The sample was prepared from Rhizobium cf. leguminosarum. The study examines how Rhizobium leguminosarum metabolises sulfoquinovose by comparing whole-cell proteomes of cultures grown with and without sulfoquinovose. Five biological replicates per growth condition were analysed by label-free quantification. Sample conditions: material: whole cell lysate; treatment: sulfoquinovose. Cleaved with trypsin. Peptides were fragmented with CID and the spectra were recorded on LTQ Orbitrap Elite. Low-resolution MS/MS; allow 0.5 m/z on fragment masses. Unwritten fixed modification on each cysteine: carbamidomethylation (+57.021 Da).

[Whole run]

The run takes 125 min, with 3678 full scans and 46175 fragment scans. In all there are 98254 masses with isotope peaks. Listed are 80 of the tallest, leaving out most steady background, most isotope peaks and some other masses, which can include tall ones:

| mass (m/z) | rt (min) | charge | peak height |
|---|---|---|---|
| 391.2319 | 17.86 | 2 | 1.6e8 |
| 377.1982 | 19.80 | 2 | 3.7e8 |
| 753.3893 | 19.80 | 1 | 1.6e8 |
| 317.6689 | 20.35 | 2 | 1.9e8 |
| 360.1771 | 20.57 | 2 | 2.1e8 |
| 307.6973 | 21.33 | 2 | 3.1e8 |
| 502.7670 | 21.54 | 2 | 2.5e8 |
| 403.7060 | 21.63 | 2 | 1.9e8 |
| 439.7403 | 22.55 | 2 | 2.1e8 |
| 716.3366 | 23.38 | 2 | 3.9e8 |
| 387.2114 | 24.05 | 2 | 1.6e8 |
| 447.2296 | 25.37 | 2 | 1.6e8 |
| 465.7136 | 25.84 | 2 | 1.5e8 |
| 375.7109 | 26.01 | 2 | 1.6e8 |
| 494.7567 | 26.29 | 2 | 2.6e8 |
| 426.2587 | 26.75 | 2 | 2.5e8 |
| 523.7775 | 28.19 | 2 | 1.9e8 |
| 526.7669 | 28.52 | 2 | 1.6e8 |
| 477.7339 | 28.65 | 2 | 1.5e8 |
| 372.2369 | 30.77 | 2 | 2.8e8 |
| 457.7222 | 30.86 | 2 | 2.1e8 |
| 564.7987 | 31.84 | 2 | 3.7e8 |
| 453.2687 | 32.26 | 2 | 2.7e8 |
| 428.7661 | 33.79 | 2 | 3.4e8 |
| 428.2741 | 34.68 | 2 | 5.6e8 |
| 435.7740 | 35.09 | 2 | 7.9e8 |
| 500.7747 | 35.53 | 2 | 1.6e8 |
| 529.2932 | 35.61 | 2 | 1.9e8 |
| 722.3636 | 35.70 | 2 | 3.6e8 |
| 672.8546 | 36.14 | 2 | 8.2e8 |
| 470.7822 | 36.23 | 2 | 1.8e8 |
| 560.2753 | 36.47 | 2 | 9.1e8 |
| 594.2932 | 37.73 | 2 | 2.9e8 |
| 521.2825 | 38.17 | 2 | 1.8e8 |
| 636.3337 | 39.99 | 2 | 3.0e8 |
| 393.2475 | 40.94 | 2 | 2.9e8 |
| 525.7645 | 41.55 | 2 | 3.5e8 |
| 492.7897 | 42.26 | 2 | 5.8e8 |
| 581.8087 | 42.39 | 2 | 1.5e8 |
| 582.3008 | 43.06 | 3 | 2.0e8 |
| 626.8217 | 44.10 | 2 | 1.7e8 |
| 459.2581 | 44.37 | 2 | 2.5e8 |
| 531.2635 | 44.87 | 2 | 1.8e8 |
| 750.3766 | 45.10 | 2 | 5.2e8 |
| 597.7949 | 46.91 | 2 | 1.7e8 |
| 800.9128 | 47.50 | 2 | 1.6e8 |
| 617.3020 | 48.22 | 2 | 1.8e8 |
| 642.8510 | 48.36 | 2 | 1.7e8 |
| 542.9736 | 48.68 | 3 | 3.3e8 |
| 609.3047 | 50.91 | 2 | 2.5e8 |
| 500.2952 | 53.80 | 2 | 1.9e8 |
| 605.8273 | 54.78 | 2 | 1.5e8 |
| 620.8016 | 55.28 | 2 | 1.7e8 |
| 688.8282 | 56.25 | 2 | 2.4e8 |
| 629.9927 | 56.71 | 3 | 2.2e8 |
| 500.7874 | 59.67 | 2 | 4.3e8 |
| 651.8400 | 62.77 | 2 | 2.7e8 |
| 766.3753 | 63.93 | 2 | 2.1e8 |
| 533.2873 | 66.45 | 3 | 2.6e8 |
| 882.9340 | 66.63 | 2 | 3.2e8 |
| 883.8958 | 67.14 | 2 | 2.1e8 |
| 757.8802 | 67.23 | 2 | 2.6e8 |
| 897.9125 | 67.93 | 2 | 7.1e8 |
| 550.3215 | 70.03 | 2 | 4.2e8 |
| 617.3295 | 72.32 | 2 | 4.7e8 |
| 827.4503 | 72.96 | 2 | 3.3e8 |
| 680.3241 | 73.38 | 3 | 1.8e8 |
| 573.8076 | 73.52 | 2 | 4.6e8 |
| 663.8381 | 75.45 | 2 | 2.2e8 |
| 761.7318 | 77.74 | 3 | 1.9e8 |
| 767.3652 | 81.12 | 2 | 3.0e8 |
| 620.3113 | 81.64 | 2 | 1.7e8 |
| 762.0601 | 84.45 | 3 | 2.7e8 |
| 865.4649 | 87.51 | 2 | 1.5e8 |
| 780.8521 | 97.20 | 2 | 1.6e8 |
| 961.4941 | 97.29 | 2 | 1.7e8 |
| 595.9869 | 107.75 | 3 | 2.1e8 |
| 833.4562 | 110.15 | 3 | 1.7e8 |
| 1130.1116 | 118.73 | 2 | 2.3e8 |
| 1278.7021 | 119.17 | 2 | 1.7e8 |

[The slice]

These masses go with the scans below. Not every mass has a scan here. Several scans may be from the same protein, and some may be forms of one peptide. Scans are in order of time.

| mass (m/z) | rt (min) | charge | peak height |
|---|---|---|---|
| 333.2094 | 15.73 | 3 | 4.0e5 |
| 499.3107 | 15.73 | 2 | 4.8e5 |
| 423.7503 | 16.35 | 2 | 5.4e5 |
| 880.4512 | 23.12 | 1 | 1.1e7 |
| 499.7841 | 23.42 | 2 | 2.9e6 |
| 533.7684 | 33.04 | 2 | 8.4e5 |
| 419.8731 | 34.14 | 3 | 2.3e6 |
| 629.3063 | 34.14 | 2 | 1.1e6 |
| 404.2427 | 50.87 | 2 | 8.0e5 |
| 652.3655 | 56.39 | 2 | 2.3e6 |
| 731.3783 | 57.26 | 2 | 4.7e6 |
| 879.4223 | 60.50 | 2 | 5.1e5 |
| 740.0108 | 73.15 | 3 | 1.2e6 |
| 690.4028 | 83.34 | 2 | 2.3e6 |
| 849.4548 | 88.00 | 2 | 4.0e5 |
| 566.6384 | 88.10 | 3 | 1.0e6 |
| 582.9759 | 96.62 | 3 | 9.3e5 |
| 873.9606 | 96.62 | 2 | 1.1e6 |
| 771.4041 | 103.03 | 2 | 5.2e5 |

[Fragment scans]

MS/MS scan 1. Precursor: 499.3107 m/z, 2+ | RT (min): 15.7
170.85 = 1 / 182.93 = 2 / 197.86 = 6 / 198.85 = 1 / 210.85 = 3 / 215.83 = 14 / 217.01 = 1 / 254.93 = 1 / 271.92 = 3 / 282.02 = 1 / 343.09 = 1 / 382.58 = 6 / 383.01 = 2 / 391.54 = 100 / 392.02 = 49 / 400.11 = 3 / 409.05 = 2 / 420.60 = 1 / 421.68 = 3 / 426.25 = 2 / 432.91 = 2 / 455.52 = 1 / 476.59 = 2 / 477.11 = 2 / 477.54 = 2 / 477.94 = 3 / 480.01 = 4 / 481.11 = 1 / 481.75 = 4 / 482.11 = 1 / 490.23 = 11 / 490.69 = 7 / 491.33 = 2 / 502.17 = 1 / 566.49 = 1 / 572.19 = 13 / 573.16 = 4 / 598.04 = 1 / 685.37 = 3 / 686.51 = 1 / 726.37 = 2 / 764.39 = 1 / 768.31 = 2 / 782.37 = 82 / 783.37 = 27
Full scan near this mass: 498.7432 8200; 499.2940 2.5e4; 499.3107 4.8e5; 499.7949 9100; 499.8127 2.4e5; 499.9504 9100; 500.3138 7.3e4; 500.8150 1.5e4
Peak annotations:
391.54: y7++
782.37: y7
783.37: y7 M+1
215.83: b2
572.19: y5
490.23: p-H2O++
197.86: b2-H2O
573.16: y5 M+1
480.01: b5-NH3
685.37: y6
271.92: y2
400.11: y3
409.05: b4-NH3
726.37: b7
686.51: y6 M+1
481.11: b5-NH3 M+1
Peptide: SKPLATKPR
Confidence: 99%
Alternative assignments: none

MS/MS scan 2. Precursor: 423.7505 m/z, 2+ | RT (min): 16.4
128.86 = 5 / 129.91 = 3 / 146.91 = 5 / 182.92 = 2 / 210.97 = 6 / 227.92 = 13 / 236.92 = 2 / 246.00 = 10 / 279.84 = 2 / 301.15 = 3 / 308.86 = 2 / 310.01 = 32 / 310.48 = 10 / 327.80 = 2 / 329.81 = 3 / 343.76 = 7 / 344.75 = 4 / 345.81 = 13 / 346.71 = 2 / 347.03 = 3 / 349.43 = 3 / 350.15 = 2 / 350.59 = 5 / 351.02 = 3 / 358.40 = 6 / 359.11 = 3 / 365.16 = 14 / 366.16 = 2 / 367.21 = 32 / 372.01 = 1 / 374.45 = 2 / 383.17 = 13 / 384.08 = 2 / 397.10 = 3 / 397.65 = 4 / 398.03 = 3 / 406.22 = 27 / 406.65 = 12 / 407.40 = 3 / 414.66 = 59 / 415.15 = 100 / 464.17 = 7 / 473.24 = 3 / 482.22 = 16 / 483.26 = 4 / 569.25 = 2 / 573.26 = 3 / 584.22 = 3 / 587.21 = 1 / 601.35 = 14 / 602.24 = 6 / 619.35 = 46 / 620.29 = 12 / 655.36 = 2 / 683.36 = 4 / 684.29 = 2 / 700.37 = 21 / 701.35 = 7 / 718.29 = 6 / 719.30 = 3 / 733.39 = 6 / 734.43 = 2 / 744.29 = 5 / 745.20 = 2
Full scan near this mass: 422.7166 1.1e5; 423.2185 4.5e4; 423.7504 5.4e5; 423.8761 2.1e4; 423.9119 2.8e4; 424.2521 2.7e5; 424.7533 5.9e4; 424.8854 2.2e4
Peak annotations:
415.15: p-H2O++
619.35: y5
367.21: y6++
310.01: y5++
700.37: b6
482.22: y4
601.35: b5
365.16: b3
383.17: y3
620.29: y5 M+1
246.00: y2
464.17: b4
701.35: b6 M+1
210.97: b2-NH3
733.39: y6
683.36: b6-NH3
483.26: y4 M+1
584.22: b5-NH3
573.26: a5
684.29: b6-NH3 M+1
734.43: y6 M+1
384.08: y3 M+1
Peptide: INHVHVK
Confidence: 99%
Alternative assignments: none

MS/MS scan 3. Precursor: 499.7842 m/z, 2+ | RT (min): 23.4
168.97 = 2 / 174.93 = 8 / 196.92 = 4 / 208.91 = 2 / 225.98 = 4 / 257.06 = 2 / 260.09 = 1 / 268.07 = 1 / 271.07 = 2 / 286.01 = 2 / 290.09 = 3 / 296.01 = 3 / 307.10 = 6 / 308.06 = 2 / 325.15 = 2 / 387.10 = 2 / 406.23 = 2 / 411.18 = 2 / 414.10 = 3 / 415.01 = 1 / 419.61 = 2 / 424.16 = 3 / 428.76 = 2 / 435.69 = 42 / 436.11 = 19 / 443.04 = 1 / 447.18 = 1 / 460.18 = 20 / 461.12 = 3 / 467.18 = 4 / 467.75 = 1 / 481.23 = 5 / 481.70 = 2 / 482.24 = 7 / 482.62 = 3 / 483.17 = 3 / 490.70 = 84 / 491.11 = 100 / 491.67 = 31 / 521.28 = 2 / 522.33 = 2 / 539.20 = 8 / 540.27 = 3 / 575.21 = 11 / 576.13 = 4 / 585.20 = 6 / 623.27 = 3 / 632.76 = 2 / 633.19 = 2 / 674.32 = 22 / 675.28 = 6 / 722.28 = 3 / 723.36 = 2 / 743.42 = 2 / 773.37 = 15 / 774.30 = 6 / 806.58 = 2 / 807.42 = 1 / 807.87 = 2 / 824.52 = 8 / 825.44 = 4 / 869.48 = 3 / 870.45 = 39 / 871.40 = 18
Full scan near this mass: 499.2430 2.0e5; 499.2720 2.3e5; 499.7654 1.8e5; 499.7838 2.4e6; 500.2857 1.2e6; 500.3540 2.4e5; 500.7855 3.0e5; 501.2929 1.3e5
Peak annotations:
491.11: p-H2O++
435.69: y8++
870.45: y8
674.32: y6
460.18: y4
871.40: y8 M+1
773.37: y7
575.21: y5
824.52: b8
174.93: y1
539.20: b5
307.10: b3-H2O
774.30: y7 M+1
675.28: y6 M+1
576.13: y5 M+1
825.44: b8 M+1
540.27: b5 M+1
461.12: y4 M+1
424.16: b4
290.09: y2
325.15: b3
521.28: b5-H2O
Peptide: KPVVDGLDR
Confidence: 99%
Alternative assignments: none

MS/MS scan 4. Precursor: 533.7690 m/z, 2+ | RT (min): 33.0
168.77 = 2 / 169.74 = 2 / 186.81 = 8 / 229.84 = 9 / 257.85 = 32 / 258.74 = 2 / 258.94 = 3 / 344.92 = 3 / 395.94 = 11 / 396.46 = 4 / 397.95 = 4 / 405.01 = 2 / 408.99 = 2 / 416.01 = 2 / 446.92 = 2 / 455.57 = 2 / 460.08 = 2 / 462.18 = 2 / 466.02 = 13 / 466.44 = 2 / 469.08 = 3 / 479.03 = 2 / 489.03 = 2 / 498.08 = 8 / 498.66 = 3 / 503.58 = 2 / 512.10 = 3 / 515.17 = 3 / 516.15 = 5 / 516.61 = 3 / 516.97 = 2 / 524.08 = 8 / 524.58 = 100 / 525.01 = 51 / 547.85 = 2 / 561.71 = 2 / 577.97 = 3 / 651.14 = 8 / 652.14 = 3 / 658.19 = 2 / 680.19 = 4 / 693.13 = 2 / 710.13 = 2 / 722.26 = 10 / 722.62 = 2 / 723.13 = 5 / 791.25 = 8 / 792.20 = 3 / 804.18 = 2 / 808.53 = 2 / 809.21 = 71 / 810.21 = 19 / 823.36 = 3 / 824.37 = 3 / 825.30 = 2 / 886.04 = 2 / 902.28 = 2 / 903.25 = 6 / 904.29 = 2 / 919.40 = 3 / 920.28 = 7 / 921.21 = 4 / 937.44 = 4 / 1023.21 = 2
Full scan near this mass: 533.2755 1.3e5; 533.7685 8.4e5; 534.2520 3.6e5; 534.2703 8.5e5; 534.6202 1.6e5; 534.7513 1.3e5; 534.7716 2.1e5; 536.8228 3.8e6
Peak annotations:
524.58: p-H2O++
809.21: y7
257.85: b2
810.21: y7 M+1
395.94: y7-H2O++
722.26: y6
229.84: a2
651.14: y5
498.08: y8++
791.25: y7-H2O
920.28: b8
903.25: b8-NH3
921.21: b8 M+1
397.95: b4-H2O
344.92: b3
512.10: b5-H2O
652.14: y5 M+1
658.19: b6
405.01: y7++
408.99: y3
902.28: b8-H2O
904.29: b8-NH3 M+1
416.01: b4
Peptide: AWSANQYVK
Confidence: 99%
Alternative assignments: none

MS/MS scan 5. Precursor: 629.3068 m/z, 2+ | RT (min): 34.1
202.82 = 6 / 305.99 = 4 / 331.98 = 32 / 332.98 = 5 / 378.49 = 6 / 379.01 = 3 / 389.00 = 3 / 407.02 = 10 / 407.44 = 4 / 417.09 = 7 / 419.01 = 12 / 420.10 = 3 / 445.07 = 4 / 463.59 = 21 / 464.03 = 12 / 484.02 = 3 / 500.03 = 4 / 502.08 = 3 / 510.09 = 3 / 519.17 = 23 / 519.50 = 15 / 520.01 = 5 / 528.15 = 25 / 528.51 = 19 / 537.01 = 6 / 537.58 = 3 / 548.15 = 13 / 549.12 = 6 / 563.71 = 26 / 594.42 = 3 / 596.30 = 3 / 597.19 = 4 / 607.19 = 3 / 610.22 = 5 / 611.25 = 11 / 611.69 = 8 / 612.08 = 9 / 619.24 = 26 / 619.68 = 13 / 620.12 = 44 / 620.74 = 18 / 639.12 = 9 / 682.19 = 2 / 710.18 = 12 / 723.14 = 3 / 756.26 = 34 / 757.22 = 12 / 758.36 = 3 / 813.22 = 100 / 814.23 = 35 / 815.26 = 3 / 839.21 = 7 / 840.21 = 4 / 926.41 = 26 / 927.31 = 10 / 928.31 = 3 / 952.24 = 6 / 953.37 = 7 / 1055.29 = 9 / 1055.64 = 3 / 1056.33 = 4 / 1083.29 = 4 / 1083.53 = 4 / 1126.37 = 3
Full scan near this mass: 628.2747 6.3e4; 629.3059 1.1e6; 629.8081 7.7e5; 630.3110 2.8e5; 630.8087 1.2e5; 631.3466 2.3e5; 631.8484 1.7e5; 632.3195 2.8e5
Peak annotations:
813.22: y7
620.12: p-H2O++
814.23: y7 M+1
756.26: y6
331.98: b3
926.41: y8
619.24: y5
563.71: y10++
528.15: y9++
519.17: y9-H2O++
463.59: y8++
548.15: y4
419.01: y3
757.22: y6 M+1
710.18: b7
407.02: y7++
927.31: y8 M+1
639.12: b6
1055.29: y9 or a10
417.09: a4
839.21: b8
952.24: b9
549.12: y4 M+1
202.82: b2
1083.29: b10
305.99: y2
445.07: b4
840.21: b8 M+1
502.08: b5
484.02: b5-H2O
420.10: y3 M+1
1126.37: y10
682.19: a7
Peptide: MAEIGHAELMR
Confidence: 99%
Alternative assignments: none

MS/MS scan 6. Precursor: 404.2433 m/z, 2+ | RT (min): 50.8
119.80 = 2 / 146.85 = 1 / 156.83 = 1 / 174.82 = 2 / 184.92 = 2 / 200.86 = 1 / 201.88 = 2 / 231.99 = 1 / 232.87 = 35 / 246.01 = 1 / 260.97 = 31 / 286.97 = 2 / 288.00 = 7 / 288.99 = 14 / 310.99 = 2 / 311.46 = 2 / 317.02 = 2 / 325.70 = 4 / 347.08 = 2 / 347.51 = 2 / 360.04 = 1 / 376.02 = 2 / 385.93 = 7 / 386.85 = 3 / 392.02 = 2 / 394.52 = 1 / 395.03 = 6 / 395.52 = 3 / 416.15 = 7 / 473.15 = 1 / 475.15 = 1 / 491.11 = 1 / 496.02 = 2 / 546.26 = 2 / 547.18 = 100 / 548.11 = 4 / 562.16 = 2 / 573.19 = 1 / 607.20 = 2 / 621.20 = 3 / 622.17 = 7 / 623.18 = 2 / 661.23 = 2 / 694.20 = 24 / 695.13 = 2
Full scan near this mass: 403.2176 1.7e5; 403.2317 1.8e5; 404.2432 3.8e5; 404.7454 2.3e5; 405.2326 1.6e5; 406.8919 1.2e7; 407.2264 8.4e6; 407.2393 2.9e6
Peak annotations:
547.18: y5
232.87: a2
260.97: b2
694.20: y6
416.15: y4
395.03: p-H2O++
548.11: y5 M+1
317.02: y3
119.80: imm(F)
695.13: y6 M+1
Peptide: IFMVAVK
Confidence: 99%
Alternative assignments: none

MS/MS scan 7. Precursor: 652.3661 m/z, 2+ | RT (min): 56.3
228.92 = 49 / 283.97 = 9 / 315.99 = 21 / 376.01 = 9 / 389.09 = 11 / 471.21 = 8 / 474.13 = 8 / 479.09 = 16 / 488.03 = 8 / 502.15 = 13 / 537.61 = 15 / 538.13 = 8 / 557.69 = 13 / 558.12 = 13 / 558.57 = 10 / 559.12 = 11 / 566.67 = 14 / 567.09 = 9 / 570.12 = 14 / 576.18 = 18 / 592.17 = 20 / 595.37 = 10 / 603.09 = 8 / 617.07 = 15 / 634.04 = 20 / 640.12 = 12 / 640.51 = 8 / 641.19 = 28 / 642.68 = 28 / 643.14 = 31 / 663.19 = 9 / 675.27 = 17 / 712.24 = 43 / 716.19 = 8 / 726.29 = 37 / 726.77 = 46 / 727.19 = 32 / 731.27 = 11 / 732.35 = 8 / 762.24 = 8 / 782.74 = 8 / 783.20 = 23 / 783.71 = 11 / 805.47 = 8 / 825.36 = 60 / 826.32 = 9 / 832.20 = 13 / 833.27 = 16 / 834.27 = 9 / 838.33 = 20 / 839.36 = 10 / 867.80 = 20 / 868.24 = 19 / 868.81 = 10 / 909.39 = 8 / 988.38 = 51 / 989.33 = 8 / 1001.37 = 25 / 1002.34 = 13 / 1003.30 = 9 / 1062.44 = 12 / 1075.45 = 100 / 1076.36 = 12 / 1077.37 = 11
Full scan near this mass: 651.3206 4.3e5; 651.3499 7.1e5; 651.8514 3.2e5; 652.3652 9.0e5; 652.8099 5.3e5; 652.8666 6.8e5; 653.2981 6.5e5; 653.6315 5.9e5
Peak annotations:
1075.45: b10
825.36: b8
988.38: b9
228.92: y2
712.24: b7
643.14: p-H2O++
641.19: b6
315.99: y3
592.17: y5
479.09: y4
570.12: b5
1076.36: b10 M+1
1062.44: y10
663.19: y6
826.32: b8 M+1
989.33: b9 M+1
471.21: a4
538.13: b10++
716.19: y7-H2O
805.47: y8
Peptide: LKQEAAAIYSPL
Confidence: 99%
Alternative assignments: none

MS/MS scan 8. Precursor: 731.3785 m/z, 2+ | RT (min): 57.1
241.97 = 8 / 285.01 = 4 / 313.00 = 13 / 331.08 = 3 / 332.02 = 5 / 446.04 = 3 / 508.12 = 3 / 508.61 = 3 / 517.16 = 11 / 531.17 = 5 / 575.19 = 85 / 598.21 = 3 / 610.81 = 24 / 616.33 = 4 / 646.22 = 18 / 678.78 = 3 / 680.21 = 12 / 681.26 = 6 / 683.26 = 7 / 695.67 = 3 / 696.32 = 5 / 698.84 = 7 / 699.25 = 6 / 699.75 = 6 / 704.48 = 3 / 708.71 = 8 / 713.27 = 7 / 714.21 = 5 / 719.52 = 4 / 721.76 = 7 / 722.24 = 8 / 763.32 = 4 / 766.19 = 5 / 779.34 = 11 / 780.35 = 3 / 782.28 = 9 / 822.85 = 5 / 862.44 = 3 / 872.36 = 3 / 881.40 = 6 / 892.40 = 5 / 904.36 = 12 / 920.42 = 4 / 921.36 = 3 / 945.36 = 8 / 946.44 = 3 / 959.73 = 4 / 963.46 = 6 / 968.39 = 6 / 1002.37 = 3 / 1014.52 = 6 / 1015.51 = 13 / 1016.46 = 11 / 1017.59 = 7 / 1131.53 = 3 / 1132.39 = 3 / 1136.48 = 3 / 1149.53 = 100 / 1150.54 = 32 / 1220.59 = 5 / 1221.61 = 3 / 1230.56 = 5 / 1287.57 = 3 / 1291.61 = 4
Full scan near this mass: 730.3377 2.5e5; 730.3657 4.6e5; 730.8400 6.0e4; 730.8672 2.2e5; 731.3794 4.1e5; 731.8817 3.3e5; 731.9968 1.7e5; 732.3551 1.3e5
Peak annotations:
1149.53: y10
575.19: y10++
1150.54: y10 M+1
610.81: y11++
646.22: y12++
313.00: b4
680.21: y6
517.16: y5
779.34: y7
782.28: b8
945.36: b9
241.97: b3
722.24: p-H2O++
683.26: b7
681.26: y6 M+1
1220.59: y11
892.40: y8
1230.56: b12
285.01: a4
1291.61: y12
331.08: y3
946.44: b9 M+1
1221.61: y11 M+1
1002.37: b10
780.35: y7 M+1
1287.57: b13
Peptide: AVAAPCIVYGEVGR
Confidence: 99%
Alternative assignments: none

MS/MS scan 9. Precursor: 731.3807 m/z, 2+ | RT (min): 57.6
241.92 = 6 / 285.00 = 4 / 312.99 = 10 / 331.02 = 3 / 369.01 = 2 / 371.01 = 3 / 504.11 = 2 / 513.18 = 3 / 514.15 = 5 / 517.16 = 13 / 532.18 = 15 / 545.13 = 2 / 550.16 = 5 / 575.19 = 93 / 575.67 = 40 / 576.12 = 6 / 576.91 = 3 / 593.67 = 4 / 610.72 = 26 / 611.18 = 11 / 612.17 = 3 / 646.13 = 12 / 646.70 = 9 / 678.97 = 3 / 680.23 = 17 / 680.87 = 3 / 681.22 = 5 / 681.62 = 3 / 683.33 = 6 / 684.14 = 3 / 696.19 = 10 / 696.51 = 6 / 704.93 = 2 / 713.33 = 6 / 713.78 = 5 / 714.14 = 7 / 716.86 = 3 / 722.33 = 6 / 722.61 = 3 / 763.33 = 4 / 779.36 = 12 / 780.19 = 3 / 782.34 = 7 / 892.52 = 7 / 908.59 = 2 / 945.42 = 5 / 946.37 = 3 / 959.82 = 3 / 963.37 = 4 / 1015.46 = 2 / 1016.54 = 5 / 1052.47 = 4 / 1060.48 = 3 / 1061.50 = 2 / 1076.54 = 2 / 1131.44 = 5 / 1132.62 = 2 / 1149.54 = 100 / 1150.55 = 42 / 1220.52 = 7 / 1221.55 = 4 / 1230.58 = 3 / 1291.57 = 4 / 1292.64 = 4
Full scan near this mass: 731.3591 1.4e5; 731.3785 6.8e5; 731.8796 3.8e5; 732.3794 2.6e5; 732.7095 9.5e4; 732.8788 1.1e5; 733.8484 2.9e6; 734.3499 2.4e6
Same precursor as scan 8. Shared peaks include scan 8's y7, y8, y10, y10++, y11, y11++, y12 and y12++.
Peak annotations:
1149.54: y10
575.19: y10++
1150.55: y10 M+1
610.72: y11++
680.23: y6
517.16: y5
779.36: y7
646.13: y12++
696.19: y13++
312.99: b4
782.34: b8
892.52: y8
1220.52: y11
722.33: p-H2O++
683.33: b7
945.42: b9
1291.57: y12
1221.55: y11 M+1
1052.47: y9
1292.64: y12 M+1
331.02: y3
1230.58: b12
946.37: b9 M+1
780.19: y7 M+1
684.14: b7 M+1
Peptide: AVAAPCIVYGEVGR
Confidence: 99%
Alternative assignments: none

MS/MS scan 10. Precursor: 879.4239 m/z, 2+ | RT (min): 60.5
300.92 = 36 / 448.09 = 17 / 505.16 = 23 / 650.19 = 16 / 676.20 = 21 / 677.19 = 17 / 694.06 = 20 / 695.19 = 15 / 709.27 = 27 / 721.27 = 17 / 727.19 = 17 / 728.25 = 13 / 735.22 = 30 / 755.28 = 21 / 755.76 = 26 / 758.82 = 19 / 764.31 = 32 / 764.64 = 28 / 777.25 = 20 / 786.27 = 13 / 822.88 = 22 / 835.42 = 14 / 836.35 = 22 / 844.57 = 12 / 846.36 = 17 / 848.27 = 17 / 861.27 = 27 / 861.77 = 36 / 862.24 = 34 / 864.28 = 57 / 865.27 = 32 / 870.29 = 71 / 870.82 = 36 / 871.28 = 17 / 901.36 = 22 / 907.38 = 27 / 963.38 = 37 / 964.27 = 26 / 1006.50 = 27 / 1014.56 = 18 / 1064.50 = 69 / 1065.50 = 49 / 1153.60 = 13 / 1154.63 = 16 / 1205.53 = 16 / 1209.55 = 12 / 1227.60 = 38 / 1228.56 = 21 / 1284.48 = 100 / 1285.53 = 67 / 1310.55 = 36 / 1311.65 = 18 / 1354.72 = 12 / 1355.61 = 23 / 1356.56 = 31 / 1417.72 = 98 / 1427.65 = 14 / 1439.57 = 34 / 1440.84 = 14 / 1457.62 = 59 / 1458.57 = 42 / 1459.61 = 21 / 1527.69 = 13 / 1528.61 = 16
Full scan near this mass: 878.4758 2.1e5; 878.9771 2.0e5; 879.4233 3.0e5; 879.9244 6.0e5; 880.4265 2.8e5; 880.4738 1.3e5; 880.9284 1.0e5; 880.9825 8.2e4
Peak annotations:
1284.48: y12
870.29: p-H2O++
1064.50: y10
1285.53: y12 M+1
1457.62: b14
864.28: y8
1065.50: y10 M+1
1458.57: b14 M+1
1227.60: y11
963.38: y9
1310.55: b13
300.92: y3
1439.57: b14-H2O
764.31: y15++
865.27: y8 M+1
735.22: y7
964.27: y9 M+1
505.16: y5
1355.61: y13
676.20: b7-H2O
1228.56: y11 M+1
777.25: b8-H2O
694.06: b7
1311.65: b13 M+1
846.36: y8-H2O
448.09: y4
1527.69: y15
1209.55: y11-H2O
Peptide: VMTAAGYTVETEGFPKG
Confidence: 99%
Alternative assignments: none

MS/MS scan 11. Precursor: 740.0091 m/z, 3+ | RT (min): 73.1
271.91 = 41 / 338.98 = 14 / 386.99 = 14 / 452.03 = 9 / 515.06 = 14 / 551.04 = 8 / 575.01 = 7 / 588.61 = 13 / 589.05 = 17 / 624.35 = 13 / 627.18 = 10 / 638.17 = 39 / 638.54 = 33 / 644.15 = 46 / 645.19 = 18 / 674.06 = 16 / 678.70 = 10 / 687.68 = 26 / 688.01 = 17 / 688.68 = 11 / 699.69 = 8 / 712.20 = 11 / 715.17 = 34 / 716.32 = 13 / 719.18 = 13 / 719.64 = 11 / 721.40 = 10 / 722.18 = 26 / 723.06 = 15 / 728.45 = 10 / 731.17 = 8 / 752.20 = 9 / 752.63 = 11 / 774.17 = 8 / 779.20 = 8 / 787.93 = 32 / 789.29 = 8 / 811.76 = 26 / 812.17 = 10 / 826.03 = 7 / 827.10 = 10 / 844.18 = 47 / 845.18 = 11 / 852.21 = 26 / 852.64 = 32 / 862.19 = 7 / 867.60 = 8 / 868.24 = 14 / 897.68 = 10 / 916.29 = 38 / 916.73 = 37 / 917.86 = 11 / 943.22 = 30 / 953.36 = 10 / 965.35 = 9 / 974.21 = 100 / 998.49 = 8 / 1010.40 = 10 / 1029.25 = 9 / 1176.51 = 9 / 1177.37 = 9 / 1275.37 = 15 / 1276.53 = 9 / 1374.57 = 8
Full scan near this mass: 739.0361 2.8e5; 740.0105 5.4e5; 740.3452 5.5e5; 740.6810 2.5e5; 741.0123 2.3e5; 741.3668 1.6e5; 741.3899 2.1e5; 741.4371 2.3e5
Peak annotations:
974.21: b17++
844.18: y7
644.15: y5
271.91: y2
638.17: b11++
916.29: b16++
715.17: y6
787.93: b14++
852.64: b15++
943.22: y8
687.68: b12++
645.19: y5 M+1
589.05: b10++
1275.37: b11
386.99: y3
515.06: y4
716.32: y6 M+1
845.18: y7 M+1
752.63: b13++
678.70: b12-H2O++ or y17+++
1276.53: b11 M+1
1029.25: b9
1374.57: b12
Peptide: LADHGYEGWFVVEAEQDPR
Confidence: 99%
Alternative assignments: none

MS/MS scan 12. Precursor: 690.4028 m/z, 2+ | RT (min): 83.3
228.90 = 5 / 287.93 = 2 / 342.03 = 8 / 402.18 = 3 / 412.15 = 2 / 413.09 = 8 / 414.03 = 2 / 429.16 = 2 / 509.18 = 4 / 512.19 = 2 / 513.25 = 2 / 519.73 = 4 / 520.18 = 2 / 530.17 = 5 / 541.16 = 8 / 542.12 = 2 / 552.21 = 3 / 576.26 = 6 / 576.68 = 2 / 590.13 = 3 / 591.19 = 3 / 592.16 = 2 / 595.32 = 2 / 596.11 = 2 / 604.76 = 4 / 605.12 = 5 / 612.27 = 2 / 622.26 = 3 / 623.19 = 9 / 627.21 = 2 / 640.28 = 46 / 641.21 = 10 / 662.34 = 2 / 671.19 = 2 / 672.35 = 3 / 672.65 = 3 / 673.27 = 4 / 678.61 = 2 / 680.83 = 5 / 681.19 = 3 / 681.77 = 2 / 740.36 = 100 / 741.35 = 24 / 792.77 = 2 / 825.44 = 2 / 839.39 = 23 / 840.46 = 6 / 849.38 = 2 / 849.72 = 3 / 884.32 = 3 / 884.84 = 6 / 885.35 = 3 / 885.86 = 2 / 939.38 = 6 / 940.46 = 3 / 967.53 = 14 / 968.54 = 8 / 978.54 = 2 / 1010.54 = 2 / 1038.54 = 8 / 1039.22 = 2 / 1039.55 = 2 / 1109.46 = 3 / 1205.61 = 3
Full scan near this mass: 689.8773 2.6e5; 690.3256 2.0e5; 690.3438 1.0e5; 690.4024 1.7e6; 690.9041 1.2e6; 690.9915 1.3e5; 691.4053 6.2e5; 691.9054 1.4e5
Peak annotations:
740.36: y6
640.28: b6
741.35: y6 M+1
839.39: y7
967.53: y8
641.21: b6 M+1
623.19: b6-NH3
1038.54: y9
541.16: b5
342.03: b3
968.54: y8 M+1
413.09: b4
576.26: y10++
840.46: y7 M+1
530.17: y4
228.90: b2
519.73: y9++
402.18: y3
1205.61: b11
622.26: b6-H2O
978.54: b9
414.03: b4 M+1
512.19: y4-H2O
542.12: b5 M+1
Peptide: DLLAQVPLQNLR
Confidence: 50%
Alternative assignments: DLLAQVPLQNIR 50%

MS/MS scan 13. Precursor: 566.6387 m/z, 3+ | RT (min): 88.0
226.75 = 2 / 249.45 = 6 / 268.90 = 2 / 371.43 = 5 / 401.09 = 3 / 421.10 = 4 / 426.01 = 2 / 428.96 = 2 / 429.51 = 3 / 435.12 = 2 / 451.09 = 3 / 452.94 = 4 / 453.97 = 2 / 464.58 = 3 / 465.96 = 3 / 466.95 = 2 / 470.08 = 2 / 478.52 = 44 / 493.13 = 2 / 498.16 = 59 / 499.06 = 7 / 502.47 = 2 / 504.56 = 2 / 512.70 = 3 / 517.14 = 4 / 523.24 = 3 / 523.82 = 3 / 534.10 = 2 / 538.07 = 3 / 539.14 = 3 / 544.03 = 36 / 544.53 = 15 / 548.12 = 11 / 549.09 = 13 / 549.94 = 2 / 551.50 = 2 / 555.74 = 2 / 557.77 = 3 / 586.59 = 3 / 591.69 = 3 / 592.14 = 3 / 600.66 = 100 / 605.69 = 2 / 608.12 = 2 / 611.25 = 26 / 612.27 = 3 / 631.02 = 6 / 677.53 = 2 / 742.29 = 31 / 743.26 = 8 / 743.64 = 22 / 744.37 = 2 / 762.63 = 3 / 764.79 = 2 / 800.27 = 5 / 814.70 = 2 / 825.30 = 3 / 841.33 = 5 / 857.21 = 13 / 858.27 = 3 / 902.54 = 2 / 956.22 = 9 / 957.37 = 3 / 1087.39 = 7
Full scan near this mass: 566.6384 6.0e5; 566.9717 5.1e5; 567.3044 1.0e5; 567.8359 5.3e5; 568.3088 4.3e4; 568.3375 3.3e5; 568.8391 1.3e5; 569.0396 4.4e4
Peak annotations:
600.66: b10++
498.16: y4
478.52: b8++
544.03: b9++
742.29: y6
611.25: y5
857.21: b7
956.22: b8
743.26: y6 M+1
1087.39: b9
841.33: y7
421.10: y7++
612.27: y5 M+1
858.27: b7 M+1
957.37: b8 M+1
Peptide: RFPDDPEVMLPILR
Confidence: 99%
Alternative assignments: none

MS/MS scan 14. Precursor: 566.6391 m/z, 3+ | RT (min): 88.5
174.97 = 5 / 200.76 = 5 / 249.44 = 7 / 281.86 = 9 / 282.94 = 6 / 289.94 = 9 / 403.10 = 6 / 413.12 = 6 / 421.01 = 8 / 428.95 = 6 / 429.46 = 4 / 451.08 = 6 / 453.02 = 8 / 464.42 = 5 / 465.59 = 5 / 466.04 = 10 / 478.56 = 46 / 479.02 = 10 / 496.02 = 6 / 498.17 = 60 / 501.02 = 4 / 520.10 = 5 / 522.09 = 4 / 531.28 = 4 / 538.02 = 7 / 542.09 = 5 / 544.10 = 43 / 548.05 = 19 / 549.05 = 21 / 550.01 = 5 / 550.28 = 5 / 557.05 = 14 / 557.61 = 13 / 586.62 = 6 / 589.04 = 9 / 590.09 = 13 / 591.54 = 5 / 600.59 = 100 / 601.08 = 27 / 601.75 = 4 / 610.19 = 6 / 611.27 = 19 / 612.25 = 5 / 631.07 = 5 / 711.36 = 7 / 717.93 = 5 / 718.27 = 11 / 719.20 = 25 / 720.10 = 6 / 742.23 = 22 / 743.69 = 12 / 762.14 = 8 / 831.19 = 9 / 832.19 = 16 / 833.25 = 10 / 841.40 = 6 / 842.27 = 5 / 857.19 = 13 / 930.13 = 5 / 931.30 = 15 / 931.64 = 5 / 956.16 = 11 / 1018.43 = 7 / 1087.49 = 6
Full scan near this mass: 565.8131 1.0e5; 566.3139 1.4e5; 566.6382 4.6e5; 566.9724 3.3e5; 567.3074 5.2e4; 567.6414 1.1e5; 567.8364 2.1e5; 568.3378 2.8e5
Same precursor as scan 13. Shared peaks include that scan's b8, b8++, b9++, b10++, y4, y5, y6 and y7.
Peak annotations:
600.59: b10++
498.17: y4
478.56: b8++
544.10: b9++
742.23: y6
611.27: y5
857.19: b7
956.16: b8
841.40: y7
428.95: b7++
174.97: y1
631.07: b5
612.25: y5 M+1
Peptide: RFPDDPEVMLPILR
Confidence: 99%
Alternative assignments: none

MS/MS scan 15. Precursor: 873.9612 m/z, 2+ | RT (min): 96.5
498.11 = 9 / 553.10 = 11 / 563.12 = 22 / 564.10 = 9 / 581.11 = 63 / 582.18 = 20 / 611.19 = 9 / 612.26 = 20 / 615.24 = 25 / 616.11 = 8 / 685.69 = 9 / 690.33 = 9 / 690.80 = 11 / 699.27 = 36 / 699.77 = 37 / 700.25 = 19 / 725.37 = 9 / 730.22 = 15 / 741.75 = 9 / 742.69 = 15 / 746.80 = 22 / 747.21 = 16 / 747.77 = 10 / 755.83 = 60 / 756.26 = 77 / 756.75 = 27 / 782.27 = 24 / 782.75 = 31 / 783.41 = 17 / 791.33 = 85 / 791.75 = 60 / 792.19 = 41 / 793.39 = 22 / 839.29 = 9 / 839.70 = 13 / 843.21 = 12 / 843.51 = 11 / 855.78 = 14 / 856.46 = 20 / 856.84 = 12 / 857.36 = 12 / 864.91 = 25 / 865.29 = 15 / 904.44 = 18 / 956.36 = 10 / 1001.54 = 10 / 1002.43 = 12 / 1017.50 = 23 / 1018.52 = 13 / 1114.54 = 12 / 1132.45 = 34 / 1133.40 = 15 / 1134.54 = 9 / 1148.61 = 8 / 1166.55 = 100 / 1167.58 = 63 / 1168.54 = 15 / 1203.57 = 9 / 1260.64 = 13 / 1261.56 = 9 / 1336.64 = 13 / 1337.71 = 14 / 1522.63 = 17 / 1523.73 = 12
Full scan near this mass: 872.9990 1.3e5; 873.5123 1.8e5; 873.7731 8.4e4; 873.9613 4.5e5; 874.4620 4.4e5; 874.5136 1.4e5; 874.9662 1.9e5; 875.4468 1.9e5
Peak annotations:
1166.55: y11
791.33: b8
1167.58: y11 M+1
581.11: b6
755.83: b15++
699.77: b14++
1132.45: b11
615.24: y6
864.91: p-H2O++
1017.50: b10
563.12: b6-H2O
582.18: b6 M+1
904.44: b9
1522.63: y15
1133.40: b11 M+1
730.22: y7
1260.64: b13
1336.64: y13
1018.52: b10 M+1
1523.73: y15 M+1
1114.54: b11-H2O
843.51: y8
956.36: y9
1203.57: b12
564.10: b6-H2O M+1
1261.56: b13 M+1
616.11: y6 M+1
1148.61: y11-H2O
Peptide: HSGEGIPLLLDAGHLAF
Confidence: 99%
Alternative assignments: none

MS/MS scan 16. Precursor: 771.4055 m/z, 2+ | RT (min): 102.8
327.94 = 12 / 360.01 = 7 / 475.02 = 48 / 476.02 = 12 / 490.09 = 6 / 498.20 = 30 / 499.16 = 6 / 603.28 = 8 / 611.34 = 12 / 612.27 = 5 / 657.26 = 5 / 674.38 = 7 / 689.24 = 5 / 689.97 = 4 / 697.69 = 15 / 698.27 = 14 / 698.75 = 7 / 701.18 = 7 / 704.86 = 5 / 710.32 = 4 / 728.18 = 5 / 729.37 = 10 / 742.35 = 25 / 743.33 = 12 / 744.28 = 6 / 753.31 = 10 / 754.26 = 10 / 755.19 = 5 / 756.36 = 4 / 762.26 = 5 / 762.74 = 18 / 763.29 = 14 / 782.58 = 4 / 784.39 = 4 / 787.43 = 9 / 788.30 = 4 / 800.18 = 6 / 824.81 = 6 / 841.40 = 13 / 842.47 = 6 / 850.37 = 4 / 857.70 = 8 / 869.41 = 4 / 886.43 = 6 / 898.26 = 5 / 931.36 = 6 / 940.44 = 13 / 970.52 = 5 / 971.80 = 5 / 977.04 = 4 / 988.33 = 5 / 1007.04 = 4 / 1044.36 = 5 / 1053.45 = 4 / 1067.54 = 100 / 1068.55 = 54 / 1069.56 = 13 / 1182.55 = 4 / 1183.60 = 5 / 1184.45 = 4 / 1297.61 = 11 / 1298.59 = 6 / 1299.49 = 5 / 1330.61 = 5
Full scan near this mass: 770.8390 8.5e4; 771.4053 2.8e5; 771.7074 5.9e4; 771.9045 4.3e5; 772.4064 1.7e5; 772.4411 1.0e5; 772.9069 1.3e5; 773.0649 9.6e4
Compared with scan 13, this peptide measures about 156.10 Da lighter. Shared peaks include that scan's y4, y5, y6 and y7. Shifted by that mass: that scan's b7 to 701.18 (b6 here), b8 to 800.18 (b7 here), b9 to 931.36 (b8 here).
Peak annotations:
1067.54: y9
1068.55: y9 M+1
475.02: b4
498.20: y4
742.35: y6
697.69: y12++
763.29: p-NH3++
841.40: y7
476.02: b4 M+1
611.34: y5
743.33: y6 M+1
1297.61: y11
360.01: b3
701.18: b6
800.18: b7
499.16: y4 M+1
1298.59: y11 M+1
931.36: b8
842.47: y7 M+1
612.27: y5 M+1
1044.36: b9
970.52: y8
762.26: p-H2O++
1182.55: y10
Peptide: FPDDPEVMLPILR
Confidence: 99%
Alternative assignments: none

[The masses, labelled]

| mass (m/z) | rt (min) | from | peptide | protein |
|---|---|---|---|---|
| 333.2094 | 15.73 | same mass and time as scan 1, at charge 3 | SKPLATKPR | Myo-inosose-2 dehydratase (A0A179BE94) |
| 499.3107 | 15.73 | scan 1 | SKPLATKPR | Myo-inosose-2 dehydratase (A0A179BE94) |
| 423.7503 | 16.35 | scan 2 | INHVHVK | Myo-inosose-2 dehydratase (A0A179BE94) |
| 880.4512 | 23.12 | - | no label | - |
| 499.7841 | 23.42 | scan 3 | KPVVDGLDR | Myo-inosose-2 dehydratase (A0A179BE94) |
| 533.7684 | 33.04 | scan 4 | AWSANQYVK | tam |
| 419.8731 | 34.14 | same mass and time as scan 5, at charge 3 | MAEIGHAELMR | Myo-inosose-2 dehydratase (A0A179BE94) |
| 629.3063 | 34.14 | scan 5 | MAEIGHAELMR | Myo-inosose-2 dehydratase (A0A179BE94) |
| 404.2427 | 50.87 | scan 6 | IFMVAVK | tam |
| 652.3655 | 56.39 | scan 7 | LKQEAAAIYSPL | Phosphonomutase (A0A179C1L2) |
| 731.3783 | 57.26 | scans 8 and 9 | AVAAPCIVYGEVGR | Myo-inosose-2 dehydratase (A0A179BE94) |
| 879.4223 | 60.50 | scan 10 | VMTAAGYTVETEGFPKG | Myo-inosose-2 dehydratase (A0A179BE94) |
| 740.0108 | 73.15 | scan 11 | LADHGYEGWFVVEAEQDPR | Myo-inosose-2 dehydratase (A0A179BE94) |
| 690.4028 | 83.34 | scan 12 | DLLAQVPLQNLR (I or L uncertain) | tam |
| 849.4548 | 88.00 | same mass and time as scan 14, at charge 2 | RFPDDPEVMLPILR | Myo-inosose-2 dehydratase (A0A179BE94) |
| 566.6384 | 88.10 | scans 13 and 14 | RFPDDPEVMLPILR | Myo-inosose-2 dehydratase (A0A179BE94) |
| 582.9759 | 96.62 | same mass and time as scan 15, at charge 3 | HSGEGIPLLLDAGHLAF | Myo-inosose-2 dehydratase (A0A179BE94) |
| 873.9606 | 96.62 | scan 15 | HSGEGIPLLLDAGHLAF | Myo-inosose-2 dehydratase (A0A179BE94) |
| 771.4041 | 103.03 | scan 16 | FPDDPEVMLPILR | Myo-inosose-2 dehydratase (A0A179BE94) |

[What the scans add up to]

- Scans 1, 2, 3, 5, 8, 9, 10, 11, 13, 14, 15 and 16: 10 peptides of Myo-inosose-2 dehydratase (A4U53_32705, A0A179BE94, Rhizobium leguminosarum). These scans cover residues 46-59, 95-108, 115-123, 172-188, 204-210, 214-222, 253-271 and 278-305 of its 305 residues.
- Scans 4, 6 and 12: 3 peptides of Trans-aconitate 2-methyltransferase (tam, A0A154INB5, Rhizobium leguminosarum). These scans cover residues 2-10, 21-32 and 249-255 of its 256 residues.